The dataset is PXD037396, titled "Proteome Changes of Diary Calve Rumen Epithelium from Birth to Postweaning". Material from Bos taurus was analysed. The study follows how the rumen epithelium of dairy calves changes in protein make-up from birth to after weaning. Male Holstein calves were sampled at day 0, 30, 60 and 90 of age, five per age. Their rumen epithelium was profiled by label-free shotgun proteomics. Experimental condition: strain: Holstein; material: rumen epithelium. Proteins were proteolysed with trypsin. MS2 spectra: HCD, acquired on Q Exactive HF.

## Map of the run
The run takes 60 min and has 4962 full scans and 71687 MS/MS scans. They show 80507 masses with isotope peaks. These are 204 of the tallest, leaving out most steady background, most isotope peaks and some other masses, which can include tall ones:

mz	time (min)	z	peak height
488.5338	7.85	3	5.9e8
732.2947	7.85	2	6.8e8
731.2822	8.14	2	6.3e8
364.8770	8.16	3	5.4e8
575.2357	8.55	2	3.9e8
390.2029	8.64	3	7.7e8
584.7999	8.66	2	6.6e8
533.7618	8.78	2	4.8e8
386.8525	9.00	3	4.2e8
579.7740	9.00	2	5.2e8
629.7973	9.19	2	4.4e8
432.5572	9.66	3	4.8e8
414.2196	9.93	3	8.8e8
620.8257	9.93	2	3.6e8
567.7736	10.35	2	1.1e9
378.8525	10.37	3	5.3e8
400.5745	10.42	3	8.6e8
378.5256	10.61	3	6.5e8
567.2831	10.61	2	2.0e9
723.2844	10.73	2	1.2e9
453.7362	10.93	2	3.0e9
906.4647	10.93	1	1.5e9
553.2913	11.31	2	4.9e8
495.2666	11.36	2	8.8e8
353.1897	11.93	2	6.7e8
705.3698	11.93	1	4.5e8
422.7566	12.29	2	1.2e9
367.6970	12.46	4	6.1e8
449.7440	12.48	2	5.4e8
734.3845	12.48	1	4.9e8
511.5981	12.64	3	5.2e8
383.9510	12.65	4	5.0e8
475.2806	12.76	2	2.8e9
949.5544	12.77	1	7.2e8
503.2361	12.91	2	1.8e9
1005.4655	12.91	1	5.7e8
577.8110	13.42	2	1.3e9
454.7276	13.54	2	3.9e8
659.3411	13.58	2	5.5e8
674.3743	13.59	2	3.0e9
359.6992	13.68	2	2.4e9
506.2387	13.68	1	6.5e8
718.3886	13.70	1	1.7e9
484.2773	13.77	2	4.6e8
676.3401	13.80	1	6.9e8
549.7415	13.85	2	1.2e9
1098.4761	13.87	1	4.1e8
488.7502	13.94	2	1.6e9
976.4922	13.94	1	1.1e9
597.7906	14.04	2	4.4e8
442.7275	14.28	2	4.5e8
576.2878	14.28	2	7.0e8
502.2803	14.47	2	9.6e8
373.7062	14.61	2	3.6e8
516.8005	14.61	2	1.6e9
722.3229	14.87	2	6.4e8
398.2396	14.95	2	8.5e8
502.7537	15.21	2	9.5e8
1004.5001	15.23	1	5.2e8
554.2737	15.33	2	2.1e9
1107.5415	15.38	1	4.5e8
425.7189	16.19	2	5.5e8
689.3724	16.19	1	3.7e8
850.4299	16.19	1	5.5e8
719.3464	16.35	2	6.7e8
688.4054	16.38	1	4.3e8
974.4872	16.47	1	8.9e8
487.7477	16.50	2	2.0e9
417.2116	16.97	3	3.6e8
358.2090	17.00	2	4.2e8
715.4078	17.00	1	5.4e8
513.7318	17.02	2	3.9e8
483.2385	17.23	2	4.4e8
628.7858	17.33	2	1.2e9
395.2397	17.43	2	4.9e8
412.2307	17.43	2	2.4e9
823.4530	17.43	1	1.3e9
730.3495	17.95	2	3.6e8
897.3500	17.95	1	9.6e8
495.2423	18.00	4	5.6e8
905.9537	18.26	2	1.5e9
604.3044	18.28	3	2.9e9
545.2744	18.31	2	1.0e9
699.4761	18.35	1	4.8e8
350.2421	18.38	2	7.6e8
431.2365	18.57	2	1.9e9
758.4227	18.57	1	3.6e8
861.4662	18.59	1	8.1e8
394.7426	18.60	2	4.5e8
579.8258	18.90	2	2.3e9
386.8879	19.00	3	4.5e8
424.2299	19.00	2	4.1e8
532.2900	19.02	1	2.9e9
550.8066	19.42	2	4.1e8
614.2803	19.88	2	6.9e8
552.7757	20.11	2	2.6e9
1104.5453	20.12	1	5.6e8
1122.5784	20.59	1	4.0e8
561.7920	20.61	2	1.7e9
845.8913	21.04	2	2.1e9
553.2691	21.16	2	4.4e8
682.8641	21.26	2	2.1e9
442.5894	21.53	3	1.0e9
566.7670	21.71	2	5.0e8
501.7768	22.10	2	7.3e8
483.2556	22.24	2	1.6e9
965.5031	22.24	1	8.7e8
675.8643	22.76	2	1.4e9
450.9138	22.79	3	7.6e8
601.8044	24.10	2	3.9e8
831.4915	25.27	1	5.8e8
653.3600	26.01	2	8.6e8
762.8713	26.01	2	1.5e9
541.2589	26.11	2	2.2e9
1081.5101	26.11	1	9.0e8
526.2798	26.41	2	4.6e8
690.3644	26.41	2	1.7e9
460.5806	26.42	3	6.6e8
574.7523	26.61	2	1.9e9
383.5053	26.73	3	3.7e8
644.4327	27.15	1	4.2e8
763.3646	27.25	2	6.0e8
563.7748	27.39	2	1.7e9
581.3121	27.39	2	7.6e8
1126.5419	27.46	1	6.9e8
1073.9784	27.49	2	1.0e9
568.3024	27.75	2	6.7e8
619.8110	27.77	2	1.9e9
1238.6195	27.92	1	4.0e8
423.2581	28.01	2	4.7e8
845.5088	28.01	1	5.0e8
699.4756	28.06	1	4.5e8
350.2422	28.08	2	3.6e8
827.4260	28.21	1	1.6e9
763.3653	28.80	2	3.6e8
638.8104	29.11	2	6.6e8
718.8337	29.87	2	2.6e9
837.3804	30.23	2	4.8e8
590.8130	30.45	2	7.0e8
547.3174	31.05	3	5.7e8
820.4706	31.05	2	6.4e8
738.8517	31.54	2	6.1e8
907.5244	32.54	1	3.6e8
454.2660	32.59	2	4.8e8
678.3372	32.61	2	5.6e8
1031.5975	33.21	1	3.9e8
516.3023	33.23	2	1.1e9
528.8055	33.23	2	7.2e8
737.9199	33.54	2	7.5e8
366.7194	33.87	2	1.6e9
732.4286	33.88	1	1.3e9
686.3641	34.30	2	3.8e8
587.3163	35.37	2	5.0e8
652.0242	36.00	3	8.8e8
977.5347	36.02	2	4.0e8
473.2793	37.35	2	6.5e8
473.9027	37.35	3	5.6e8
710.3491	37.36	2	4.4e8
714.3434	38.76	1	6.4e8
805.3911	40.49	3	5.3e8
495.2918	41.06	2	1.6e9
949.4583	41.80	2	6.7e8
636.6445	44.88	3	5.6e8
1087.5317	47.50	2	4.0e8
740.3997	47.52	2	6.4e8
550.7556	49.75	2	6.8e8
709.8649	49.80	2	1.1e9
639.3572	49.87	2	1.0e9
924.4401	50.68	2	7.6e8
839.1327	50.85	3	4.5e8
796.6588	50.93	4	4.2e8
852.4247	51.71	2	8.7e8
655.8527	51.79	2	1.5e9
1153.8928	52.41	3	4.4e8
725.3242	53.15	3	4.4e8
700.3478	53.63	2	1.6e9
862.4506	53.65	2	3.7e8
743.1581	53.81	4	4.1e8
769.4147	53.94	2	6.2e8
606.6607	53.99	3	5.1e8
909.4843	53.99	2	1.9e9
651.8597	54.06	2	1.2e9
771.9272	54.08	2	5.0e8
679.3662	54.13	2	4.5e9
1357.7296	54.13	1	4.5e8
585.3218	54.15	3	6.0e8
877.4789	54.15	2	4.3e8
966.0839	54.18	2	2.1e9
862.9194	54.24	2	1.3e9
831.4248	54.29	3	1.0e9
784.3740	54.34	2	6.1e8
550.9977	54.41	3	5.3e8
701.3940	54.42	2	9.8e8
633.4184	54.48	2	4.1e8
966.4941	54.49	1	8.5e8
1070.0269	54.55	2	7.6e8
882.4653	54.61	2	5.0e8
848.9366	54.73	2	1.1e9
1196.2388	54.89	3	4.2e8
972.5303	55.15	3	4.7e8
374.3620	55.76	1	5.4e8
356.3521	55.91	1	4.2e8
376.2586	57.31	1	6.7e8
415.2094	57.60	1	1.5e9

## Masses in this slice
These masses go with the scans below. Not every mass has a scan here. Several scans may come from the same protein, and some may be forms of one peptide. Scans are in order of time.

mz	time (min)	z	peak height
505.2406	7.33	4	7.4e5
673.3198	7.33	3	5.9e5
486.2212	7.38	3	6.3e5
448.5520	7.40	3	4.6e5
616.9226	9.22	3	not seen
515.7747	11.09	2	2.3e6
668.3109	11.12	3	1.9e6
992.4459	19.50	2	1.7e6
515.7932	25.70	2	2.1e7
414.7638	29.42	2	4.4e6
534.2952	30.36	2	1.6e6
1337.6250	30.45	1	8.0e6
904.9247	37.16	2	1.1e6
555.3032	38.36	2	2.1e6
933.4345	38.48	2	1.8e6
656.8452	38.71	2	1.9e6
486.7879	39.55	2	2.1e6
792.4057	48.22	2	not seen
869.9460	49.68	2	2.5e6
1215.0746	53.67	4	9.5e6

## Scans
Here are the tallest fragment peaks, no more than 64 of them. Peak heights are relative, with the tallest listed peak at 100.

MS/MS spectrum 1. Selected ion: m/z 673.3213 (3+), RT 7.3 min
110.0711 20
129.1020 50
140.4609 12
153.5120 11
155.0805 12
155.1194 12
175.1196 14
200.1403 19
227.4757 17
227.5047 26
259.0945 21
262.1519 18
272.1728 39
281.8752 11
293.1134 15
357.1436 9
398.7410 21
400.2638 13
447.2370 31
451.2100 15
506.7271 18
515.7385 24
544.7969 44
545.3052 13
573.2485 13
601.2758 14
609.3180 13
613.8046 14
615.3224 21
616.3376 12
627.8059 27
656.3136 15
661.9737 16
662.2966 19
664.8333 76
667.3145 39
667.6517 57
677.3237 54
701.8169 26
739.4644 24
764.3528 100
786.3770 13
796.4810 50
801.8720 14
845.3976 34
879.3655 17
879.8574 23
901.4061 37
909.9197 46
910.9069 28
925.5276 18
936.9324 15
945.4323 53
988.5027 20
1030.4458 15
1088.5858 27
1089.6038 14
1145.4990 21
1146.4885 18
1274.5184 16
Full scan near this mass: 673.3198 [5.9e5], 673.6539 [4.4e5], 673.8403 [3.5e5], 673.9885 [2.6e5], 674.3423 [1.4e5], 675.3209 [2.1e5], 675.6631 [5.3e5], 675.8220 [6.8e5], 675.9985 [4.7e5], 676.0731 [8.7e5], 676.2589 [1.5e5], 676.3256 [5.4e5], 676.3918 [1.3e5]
Top hit: KAESSLKEDEHSTEGNTR (confidence 99%)
Assigned peaks:
110.07	imm. H
175.12	y(1)
200.14	b(2)
447.24	y(4)
451.21	y(8) 2+
506.73	y(9)-H2O 2+
515.74	y(9) 2+
573.25	y(10) 2+
616.34	b(6)
627.81	b(11) 2+
667.31	parent-H2O 3+
667.65	parent-NH3 3+
677.32	y(6)
701.82	y(12) 2+
764.35	y(7)
786.38	b(14) 2+
801.87	y(14) 2+
845.40	y(15) 2+
901.41	y(8)
909.92	y(16) 2+
936.93	y(17)-NH3 2+
945.43	y(17) 2+
988.50	b(9)
1030.45	y(9)
1145.50	y(10)
1274.52	y(11)

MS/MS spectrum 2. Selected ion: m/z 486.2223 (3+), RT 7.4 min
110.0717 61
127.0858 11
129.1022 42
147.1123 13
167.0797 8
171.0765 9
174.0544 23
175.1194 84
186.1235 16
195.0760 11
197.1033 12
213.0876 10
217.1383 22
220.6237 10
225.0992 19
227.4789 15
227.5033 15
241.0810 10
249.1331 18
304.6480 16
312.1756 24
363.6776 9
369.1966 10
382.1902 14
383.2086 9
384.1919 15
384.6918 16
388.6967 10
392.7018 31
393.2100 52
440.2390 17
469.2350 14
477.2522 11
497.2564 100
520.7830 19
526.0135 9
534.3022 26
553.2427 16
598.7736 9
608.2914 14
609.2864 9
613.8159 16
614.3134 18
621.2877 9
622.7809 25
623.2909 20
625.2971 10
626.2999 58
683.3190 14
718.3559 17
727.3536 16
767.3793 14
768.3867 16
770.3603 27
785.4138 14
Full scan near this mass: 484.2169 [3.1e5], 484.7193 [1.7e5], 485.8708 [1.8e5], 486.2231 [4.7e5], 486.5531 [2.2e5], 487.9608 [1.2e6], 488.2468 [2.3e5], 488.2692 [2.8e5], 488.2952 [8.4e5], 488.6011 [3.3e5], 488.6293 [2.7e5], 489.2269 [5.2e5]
Top hit: MLHSC(+57.02)TTEGGAHR (confidence 99%)
Assigned peaks:
110.07	imm. H
175.12	y(1)
197.10	int HS-CO
217.14	a(2)
220.62	y(4) 2+
225.10	int HS
249.13	y(5) 2+
304.65	y(6)-H2O 2+
312.18	y(2)
382.19	b(3)
383.21	y(3)
440.24	y(4)
497.26	y(5)
608.29	y(6)-H2O
626.30	y(6)
727.35	y(7)

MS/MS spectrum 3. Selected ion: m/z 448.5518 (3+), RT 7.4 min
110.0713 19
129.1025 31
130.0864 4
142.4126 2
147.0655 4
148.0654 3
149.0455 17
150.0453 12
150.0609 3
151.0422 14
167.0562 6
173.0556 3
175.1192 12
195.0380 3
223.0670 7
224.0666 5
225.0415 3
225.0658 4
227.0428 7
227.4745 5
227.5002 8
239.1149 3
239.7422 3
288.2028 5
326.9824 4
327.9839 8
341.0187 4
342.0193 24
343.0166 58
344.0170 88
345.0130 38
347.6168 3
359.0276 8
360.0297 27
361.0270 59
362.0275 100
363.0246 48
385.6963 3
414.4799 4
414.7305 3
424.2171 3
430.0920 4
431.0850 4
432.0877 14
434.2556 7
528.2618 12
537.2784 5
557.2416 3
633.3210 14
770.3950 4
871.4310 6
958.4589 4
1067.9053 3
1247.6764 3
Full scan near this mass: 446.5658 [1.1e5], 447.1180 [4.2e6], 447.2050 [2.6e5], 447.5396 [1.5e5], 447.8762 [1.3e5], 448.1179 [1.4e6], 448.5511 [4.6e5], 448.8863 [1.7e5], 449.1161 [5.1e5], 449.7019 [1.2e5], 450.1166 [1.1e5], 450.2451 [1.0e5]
Top hit: KC(+57.02)PSTHSEELR (confidence 90%)
Assigned peaks:
110.07	imm. H
175.12	y(1)
288.20	y(2)
385.70	y(6) 2+
528.26	y(9) 2+
557.24	b(5)-NH3
633.32	y(5)
871.43	y(7)
958.46	y(8)

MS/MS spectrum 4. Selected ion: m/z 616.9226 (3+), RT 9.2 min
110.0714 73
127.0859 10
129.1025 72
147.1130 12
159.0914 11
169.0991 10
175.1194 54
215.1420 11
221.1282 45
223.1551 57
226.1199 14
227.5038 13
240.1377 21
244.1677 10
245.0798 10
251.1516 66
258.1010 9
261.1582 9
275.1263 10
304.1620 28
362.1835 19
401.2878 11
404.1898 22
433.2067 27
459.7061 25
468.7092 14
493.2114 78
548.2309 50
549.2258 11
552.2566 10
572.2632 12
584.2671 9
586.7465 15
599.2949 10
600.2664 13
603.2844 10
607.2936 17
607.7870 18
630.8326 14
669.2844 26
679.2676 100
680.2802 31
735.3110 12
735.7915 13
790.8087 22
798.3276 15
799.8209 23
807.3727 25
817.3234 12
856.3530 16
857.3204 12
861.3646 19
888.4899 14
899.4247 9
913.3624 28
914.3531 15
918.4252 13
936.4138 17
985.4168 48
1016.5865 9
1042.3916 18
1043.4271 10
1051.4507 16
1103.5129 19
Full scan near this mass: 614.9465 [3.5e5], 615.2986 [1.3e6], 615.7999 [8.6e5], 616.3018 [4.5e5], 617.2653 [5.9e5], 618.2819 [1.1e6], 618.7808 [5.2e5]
Top hit: HLESSDEDEKMDEER (confidence 99%)
Assigned peaks:
110.07	imm. H
175.12	y(1)
223.16	a(2)
245.08	int DE
251.15	b(2)
304.16	y(2)
362.18	b(3)-H2O
404.19	y(6) 2+
433.21	y(3)
459.71	y(7)-H2O 2+
468.71	y(7) 2+
548.23	y(4)
669.28	b(6)
679.27	y(5)
790.81	y(13)-H2O 2+
798.33	b(7)
799.82	y(13) 2+
807.37	y(6)
856.35	y(14) 2+
913.36	b(8)
936.41	y(7)
1042.39	b(9)
1051.45	y(8)

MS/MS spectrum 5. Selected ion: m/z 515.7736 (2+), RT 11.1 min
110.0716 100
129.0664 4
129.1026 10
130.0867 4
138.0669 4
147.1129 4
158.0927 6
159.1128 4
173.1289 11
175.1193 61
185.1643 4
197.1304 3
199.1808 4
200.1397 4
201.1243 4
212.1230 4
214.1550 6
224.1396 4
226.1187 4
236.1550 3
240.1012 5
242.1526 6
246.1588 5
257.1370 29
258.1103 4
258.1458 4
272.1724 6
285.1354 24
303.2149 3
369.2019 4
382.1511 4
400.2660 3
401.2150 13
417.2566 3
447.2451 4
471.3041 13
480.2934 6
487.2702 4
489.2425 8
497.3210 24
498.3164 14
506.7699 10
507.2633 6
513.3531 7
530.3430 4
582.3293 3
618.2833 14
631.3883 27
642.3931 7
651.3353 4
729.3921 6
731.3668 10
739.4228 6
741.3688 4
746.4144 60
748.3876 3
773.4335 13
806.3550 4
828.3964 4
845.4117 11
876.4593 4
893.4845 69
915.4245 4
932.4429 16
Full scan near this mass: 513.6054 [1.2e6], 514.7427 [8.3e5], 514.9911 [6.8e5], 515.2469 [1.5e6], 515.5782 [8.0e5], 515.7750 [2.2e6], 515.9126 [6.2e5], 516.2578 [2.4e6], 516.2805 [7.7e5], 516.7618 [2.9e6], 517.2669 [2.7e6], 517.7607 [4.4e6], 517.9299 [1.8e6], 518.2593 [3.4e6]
Top hit: EQMEIKPR (confidence 90%)
Assigned peaks:
158.09	y(1)-NH3
175.12	y(1)
240.10	b(2)-H2O
258.11	b(2)
272.17	y(2)
400.27	y(3)
506.77	parent-H2O 2+
507.26	parent-NH3 2+
513.35	y(4)
642.39	y(5)
741.37	b(6)-H2O
773.43	y(6)

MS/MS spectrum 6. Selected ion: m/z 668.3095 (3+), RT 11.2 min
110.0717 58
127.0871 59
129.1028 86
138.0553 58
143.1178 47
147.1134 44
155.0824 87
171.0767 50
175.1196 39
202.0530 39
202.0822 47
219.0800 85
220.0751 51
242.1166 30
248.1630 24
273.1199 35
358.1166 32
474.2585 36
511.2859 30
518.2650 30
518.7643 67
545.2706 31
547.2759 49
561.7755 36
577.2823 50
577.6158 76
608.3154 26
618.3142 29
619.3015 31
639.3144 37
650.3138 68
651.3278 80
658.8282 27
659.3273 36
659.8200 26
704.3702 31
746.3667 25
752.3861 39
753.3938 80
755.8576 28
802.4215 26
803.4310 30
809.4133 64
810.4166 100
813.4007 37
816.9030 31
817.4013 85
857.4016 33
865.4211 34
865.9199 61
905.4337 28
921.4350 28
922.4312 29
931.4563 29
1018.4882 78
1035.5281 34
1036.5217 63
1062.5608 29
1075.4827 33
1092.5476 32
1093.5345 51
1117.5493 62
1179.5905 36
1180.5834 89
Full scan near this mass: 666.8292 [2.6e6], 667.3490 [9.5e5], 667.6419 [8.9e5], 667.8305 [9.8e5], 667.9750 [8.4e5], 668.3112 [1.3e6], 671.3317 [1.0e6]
Top hit: C(+57.02)SQVQQDHLNQADASATK as its M+2 isotope (confidence 60%)
Assigned peaks:
110.07	imm. H
129.10	y(1)-H2O
147.11	y(1)
220.08	a(2)
248.16	y(2)
358.12	b(3)-H2O
813.40	y(15) 2+
905.43	y(9)

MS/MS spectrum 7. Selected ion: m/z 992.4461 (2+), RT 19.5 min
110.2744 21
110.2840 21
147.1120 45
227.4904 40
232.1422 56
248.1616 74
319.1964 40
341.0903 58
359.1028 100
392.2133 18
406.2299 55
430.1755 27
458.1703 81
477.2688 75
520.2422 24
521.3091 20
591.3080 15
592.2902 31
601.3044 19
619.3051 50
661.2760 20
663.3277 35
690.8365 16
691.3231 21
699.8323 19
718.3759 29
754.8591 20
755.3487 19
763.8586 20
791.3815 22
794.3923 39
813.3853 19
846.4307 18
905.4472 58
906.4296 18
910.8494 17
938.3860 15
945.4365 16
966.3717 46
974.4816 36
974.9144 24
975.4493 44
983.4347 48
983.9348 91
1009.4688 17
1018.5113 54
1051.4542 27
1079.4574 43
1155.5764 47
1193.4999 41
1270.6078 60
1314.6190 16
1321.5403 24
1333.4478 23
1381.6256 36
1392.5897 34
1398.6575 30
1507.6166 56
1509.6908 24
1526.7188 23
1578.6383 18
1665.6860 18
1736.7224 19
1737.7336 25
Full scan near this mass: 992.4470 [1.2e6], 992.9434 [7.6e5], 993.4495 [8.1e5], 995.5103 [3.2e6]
Top hit: C(+39.99)SQVQQDHLNQADASATK (confidence 70%)
Assigned peaks:
147.11	y(1)
248.16	y(2)
319.20	y(3)
341.09	b(3)-H2O
359.10	b(3)
406.23	y(4)
430.18	a(4)
458.17	b(4)
477.27	y(5)
592.29	y(6)
661.28	b(11) 2+
663.33	y(7)
690.84	y(13)-H2O 2+
691.32	y(13)-NH3 2+
699.83	y(13) 2+
754.86	y(14)-H2O 2+
755.35	y(14)-NH3 2+
763.86	y(14) 2+
791.38	y(8)
813.39	y(15) 2+
905.45	y(9)
966.37	b(8)
983.43	parent-H2O 2+
983.93	parent-NH3 2+
1018.51	y(10)
1051.45	a(9)
1079.46	b(9)
1155.58	y(11)
1193.50	b(10)
1270.61	y(12)
1321.54	b(11)
1381.63	y(13)-NH3
1392.59	b(12)
1398.66	y(13)
1507.62	b(13)
1509.69	y(14)-NH3
1526.72	y(14)
1578.64	b(14)
1665.69	b(15)
1736.72	b(16)
1737.73	b(16) isotope

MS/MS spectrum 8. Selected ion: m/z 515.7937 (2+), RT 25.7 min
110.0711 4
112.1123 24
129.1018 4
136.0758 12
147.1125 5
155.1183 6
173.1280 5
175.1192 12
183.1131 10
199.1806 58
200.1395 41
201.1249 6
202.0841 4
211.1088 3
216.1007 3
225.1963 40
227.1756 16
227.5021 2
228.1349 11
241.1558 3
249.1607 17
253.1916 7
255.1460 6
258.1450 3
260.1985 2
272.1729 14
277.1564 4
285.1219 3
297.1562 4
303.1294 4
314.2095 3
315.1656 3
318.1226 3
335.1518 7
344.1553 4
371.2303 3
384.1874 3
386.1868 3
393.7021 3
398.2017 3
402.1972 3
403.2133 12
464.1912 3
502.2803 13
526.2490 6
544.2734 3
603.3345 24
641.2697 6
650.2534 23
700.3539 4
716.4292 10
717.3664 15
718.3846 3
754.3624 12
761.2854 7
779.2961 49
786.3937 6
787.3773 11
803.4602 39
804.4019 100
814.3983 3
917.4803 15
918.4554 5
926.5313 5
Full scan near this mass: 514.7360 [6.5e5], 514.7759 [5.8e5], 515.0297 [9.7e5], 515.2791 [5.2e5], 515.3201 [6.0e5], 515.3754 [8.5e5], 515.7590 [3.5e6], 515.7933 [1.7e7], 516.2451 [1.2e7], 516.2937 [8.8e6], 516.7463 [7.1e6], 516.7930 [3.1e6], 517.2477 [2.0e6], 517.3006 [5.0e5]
Top hit: LLSNTVMPR (confidence 90%)
Assigned peaks:
173.13	int LS-CO
175.12	y(1)
183.11	int LS-H2O
199.18	a(2)
201.12	int LS
202.08	int SN
227.18	b(2)
255.15	y(2)-NH3
272.17	y(2)
285.12	int SNT-H2O
297.16	int LSN-H2O
303.13	int SNT
314.21	b(3)
315.17	int LSN
386.19	y(3)-NH3
393.70	y(7)-H2O 2+
402.20	int SNTV
403.21	y(3)
502.28	y(4)
603.33	y(5)
700.35	y(6)-NH3
717.37	y(6)
786.39	y(7)-H2O
787.38	y(7)-NH3
804.40	y(7)
917.48	y(8)

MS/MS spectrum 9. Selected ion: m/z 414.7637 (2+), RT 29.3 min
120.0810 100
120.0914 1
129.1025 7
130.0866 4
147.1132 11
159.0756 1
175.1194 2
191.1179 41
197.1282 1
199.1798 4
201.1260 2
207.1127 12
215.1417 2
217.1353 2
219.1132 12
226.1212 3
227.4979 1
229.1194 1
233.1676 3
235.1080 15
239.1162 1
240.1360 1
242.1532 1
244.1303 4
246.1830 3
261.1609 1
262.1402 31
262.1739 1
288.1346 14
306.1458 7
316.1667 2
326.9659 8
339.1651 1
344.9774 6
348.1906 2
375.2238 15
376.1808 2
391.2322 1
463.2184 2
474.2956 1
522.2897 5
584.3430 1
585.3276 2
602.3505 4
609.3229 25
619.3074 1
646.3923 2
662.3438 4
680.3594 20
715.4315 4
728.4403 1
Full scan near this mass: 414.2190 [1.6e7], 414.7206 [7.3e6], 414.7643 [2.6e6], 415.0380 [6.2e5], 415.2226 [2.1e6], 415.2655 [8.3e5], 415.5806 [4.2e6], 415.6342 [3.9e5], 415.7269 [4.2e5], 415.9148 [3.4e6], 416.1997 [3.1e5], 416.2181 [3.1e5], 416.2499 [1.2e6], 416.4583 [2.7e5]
Top hit: LLLLNDK (confidence 80%)
Assigned peaks:
129.10	y(1)-H2O
130.09	y(1)-NH3
147.11	y(1)
199.18	a(2)
244.13	y(2)-H2O
262.14	y(2)
376.18	y(3)
584.34	y(5)-H2O
585.33	y(5)-NH3
602.35	y(5)
715.43	y(6)

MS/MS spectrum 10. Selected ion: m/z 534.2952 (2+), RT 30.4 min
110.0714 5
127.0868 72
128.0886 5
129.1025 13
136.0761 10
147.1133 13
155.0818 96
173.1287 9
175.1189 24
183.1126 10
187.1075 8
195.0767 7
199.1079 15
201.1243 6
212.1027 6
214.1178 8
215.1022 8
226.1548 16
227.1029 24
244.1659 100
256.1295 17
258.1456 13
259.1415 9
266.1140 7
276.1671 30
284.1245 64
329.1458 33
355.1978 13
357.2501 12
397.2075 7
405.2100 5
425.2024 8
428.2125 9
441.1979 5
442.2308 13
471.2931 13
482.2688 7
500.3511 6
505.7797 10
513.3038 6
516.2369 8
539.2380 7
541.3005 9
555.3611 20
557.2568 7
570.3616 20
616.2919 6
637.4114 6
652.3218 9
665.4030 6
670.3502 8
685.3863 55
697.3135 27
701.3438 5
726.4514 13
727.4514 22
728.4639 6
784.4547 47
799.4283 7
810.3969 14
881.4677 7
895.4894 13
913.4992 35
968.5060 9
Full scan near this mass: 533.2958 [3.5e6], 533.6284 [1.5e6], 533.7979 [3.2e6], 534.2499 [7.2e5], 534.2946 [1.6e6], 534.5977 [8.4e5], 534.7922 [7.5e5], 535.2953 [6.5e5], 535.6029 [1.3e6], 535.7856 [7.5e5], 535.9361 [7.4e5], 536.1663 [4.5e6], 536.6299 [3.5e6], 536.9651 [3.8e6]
Top hit: VSTDYLLTR (confidence 90%)
Assigned peaks:
136.08	imm. Y
175.12	y(1)
187.11	b(2)
259.14	y(2)-NH3
276.17	y(2)
665.40	y(5)
881.47	y(7)
968.51	y(8)

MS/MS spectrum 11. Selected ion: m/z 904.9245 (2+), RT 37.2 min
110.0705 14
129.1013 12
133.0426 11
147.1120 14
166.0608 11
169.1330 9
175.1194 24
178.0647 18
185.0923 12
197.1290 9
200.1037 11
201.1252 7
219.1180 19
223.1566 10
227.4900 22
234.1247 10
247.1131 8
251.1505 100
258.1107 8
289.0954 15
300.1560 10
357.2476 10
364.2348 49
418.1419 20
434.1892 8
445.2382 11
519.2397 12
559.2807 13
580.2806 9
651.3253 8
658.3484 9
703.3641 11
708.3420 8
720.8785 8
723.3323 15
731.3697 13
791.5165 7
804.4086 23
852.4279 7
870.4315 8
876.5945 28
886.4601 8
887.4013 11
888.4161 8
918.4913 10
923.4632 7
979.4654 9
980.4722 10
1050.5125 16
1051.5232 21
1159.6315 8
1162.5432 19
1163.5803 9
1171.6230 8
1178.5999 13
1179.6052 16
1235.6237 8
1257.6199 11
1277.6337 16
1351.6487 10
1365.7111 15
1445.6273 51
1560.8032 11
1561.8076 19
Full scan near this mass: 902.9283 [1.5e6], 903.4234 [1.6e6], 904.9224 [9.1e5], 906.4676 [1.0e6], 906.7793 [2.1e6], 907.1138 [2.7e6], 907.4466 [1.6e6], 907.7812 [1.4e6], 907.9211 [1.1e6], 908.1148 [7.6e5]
Top hit: C(+57.02)QELDMQVTALQDEK as its M+1 isotope (confidence 75%)
Assigned peaks:
129.10	y(1)-H2O
133.04	a(1)
147.11	y(1)
289.10	b(2)
418.14	b(3)
519.24	y(4)
703.36	y(6)
804.41	y(7)
886.46	y(8)-NH3

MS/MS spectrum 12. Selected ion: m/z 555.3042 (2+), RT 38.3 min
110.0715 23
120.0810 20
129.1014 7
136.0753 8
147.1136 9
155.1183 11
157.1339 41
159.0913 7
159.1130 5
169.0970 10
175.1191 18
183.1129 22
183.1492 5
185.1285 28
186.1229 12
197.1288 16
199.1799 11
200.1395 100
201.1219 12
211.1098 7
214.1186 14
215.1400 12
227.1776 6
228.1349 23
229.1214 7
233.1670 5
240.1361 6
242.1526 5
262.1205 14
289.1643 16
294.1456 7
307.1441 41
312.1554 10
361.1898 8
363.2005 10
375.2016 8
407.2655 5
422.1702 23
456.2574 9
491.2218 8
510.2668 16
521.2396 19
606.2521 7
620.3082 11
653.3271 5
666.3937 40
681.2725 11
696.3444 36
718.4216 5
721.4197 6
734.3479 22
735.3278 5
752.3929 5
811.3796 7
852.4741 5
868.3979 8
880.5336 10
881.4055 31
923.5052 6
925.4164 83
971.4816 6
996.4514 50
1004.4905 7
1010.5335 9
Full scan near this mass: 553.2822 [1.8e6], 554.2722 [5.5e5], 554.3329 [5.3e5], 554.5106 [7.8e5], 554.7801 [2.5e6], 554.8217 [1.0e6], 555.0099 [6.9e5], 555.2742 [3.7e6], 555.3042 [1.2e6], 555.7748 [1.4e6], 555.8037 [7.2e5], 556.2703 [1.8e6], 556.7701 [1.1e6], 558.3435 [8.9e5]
Top hit: VSAMQSVFLK (confidence 90%)
Assigned peaks:
120.08	imm. F
129.10	y(1)-H2O
147.11	y(1)
159.11	a(2)
169.10	b(2)-H2O
240.14	b(3)-H2O
407.27	y(3)
721.42	y(6)
852.47	y(7)
923.51	y(8)
1010.53	y(9)

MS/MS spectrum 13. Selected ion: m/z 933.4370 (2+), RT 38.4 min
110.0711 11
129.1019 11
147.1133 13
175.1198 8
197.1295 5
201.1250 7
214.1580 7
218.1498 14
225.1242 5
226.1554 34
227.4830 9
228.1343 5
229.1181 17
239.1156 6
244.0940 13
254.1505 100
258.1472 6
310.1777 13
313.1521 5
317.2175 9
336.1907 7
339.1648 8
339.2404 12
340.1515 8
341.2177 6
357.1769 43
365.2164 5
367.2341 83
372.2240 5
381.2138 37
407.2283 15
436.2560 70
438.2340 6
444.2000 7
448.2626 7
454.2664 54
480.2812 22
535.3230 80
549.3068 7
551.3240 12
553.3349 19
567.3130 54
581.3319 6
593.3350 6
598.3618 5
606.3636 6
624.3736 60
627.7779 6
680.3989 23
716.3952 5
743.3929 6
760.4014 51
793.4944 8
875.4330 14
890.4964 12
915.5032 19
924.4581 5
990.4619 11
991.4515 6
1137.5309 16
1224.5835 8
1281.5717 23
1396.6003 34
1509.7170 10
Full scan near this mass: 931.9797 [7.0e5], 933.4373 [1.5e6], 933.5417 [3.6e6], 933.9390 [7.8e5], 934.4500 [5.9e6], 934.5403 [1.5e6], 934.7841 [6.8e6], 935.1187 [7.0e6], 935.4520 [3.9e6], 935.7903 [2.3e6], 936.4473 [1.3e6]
Top hit: LDQLDGSFDDPNTMVAK (confidence 99%)
Assigned peaks:
129.10	y(1)-H2O
147.11	y(1)
201.13	a(2)
218.15	y(2)
229.12	b(2)
313.15	int PNT
317.22	y(3)
339.16	b(3)-H2O
340.15	b(3)-NH3
357.18	b(3)
448.26	y(4)
549.31	y(5)
760.40	y(7)
875.43	y(8)
990.46	y(9)
991.45	b(9)
1137.53	y(10)
1281.57	y(12)
1396.60	y(13)
1509.72	y(14)

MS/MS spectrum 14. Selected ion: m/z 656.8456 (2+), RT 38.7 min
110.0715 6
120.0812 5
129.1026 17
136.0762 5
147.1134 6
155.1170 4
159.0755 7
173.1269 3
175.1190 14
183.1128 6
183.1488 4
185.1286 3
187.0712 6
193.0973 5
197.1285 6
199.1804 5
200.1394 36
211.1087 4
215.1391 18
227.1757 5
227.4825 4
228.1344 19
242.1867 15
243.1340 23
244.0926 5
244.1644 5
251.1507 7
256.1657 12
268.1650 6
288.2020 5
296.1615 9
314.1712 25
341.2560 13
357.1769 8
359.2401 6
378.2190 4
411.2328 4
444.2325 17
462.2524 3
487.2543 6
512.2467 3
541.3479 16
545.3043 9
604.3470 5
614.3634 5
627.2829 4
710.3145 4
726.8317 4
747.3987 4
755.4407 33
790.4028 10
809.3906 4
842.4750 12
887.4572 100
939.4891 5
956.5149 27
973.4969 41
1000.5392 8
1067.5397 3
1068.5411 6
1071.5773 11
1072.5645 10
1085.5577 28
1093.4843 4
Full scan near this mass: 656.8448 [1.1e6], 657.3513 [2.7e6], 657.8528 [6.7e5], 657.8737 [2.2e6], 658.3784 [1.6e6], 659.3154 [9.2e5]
Top hit: NLENSPLGEALR (confidence 99%)
Assigned peaks:
175.12	y(1)
200.14	a(2)
211.11	b(2)-NH3
228.13	b(2)
268.17	int PLG
288.20	y(2)
296.16	int EAL-H2O
314.17	int EAL
357.18	b(3)
359.24	y(3)
545.30	y(5)
755.44	y(7)
842.48	y(8)
939.49	y(9)-NH3
956.51	y(9)
1067.54	y(10)-H2O
1068.54	y(10)-NH3
1085.56	y(10)
Likely also present: LKVPEWVDTVK (2+, m/z 657.38): y(1) 147.11, b(2) 242.19, b(3) 341.26, y(4) 462.25, y(6) 747.40, y(8) 973.50, y(9) 1072.56

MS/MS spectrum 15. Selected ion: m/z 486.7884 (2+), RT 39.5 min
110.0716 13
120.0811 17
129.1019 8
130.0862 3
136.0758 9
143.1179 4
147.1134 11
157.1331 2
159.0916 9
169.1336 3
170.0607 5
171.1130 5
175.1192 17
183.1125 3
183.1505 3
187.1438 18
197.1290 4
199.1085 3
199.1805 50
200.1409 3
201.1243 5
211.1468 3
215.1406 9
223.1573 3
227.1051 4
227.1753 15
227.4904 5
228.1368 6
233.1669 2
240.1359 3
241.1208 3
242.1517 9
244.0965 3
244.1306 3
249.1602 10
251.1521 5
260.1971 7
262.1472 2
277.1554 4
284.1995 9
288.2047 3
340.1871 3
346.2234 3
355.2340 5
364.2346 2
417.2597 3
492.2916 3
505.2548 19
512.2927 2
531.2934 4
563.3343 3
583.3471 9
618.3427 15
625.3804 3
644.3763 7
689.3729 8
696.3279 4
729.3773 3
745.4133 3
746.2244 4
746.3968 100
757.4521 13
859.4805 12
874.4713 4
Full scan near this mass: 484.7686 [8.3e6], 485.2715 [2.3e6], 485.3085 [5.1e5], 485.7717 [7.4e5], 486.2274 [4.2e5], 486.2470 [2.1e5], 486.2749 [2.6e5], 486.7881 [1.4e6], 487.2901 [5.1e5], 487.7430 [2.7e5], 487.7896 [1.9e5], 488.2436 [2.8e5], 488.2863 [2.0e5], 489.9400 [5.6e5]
Top hit: LLGALGC(+57.02)LR (confidence 99%)
Assigned peaks:
143.12	int LG-CO
171.11	int LG
175.12	y(1)
199.18	a(2)
227.18	b(2)
242.15	int LGA
284.20	b(3)
288.20	y(2)
355.23	b(4)
505.25	y(4)
618.34	y(5)
689.37	y(6)
729.38	y(7)-NH3
746.40	y(7)
859.48	y(8)

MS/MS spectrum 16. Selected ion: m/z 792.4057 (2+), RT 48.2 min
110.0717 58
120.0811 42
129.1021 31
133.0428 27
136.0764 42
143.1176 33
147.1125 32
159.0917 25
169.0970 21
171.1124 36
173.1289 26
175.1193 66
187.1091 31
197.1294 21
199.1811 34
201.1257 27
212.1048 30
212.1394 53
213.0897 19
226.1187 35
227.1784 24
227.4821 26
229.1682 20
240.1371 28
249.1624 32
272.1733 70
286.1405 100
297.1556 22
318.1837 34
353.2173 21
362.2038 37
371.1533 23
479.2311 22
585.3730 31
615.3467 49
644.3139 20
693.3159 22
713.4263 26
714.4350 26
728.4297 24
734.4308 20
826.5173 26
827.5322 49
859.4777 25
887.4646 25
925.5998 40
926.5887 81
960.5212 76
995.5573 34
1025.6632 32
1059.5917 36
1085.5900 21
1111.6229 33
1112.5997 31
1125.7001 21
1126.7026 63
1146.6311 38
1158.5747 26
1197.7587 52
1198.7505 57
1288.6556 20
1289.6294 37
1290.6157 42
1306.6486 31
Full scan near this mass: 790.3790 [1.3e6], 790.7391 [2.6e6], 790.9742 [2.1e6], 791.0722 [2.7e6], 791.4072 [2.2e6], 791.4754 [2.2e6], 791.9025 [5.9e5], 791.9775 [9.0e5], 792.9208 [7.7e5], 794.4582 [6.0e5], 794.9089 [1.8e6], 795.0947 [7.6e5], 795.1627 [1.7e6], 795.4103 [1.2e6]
Top hit: YLC(+57.02)SVTMLPLTER as its M+1 isotope (confidence 99%)
Assigned peaks:
133.04	imm. C(cam)
136.08	imm. Y
175.12	y(1)
249.16	a(2)
615.35	y(5)
728.43	y(6)
859.48	y(7)
960.52	y(8)
1059.59	y(9)
1146.63	y(10)
1288.66	y(11)-H2O
1289.63	y(11)-NH3
1306.65	y(11)

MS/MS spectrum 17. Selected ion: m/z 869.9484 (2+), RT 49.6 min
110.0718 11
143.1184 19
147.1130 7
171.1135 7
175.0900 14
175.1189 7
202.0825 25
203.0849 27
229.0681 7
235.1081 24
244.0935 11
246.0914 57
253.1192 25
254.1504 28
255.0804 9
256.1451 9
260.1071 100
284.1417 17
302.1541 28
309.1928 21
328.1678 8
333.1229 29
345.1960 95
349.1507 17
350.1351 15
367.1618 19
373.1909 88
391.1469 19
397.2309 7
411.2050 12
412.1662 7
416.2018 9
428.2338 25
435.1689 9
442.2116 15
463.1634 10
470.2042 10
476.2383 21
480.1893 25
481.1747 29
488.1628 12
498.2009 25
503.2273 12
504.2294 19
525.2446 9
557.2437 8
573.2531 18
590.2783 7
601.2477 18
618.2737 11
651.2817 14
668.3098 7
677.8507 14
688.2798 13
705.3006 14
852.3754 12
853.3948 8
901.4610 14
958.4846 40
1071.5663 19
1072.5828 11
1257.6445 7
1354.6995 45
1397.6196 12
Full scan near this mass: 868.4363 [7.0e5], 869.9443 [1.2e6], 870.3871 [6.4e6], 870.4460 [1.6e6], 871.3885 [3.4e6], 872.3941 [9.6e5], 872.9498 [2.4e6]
Top hit: VGPMPWLGPQTDEAIK (confidence 90%)
Assigned peaks:
147.11	y(1)
254.15	b(3)
677.85	y(12) 2+
901.46	y(8)
958.48	y(9)
1071.57	y(10)
1257.64	y(11)
1354.70	y(12)

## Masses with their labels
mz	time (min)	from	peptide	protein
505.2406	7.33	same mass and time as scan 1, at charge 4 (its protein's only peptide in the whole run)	KAESSLKEDEHSTEGNTR	SPARCL1 (rests on one peptide)
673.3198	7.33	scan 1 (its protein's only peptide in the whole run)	KAESSLKEDEHSTEGNTR	SPARCL1 (rests on one peptide)
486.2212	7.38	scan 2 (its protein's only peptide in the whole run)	MLHSC(+57.02)TTEGGAHR	HGFAC (rests on one peptide)
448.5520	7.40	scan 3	KC(+57.02)PSTHSEELR	GCLM
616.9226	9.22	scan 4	HLESSDEDEKMDEER	UTRN
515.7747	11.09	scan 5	EQMEIKPR	UTRN
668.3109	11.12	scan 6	C(+57.02)SQVQQDHLNQADASATK as its M+2 isotope (uncertain)	HOOK1, if the peptide is right
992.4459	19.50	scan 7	C(+39.99)SQVQQDHLNQADASATK (uncertain)	HOOK1, if the peptide is right
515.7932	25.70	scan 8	LLSNTVMPR	CTNNA1
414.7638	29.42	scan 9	LLLLNDK (uncertain)	a variant or close relative of KIF5B, if the peptide is right
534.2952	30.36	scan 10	VSTDYLLTR	MAB21L4
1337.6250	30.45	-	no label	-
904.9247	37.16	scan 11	C(+57.02)QELDMQVTALQDEK as its M+1 isotope (uncertain)	HOOK1, if the peptide is right
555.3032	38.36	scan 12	VSAMQSVFLK	MAB21L4
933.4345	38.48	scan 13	LDQLDGSFDDPNTMVAK	HOOK1
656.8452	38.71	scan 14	NLENSPLGEALR	Ociad1
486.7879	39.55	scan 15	LLGALGC(+57.02)LR	MAB21L4
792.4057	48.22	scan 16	YLC(+57.02)SVTMLPLTER as its M+1 isotope	NUP210
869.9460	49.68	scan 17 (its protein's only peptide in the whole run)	VGPMPWLGPQTDEAIK	FECH (rests on one peptide)
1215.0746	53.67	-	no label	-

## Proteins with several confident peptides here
- Scans 4 and 5: 2 peptides of Utrophin (UTRN, A0AAA9TJR2). These scans cover residues 742-749 and 1798-1812 of its 3439 residues.
- Scans 10, 12 and 15: 3 peptides of Mab-21 like 4 (MAB21L4, F1MZV6). These scans cover residues 243-260 and 424-433 of its 442 residues.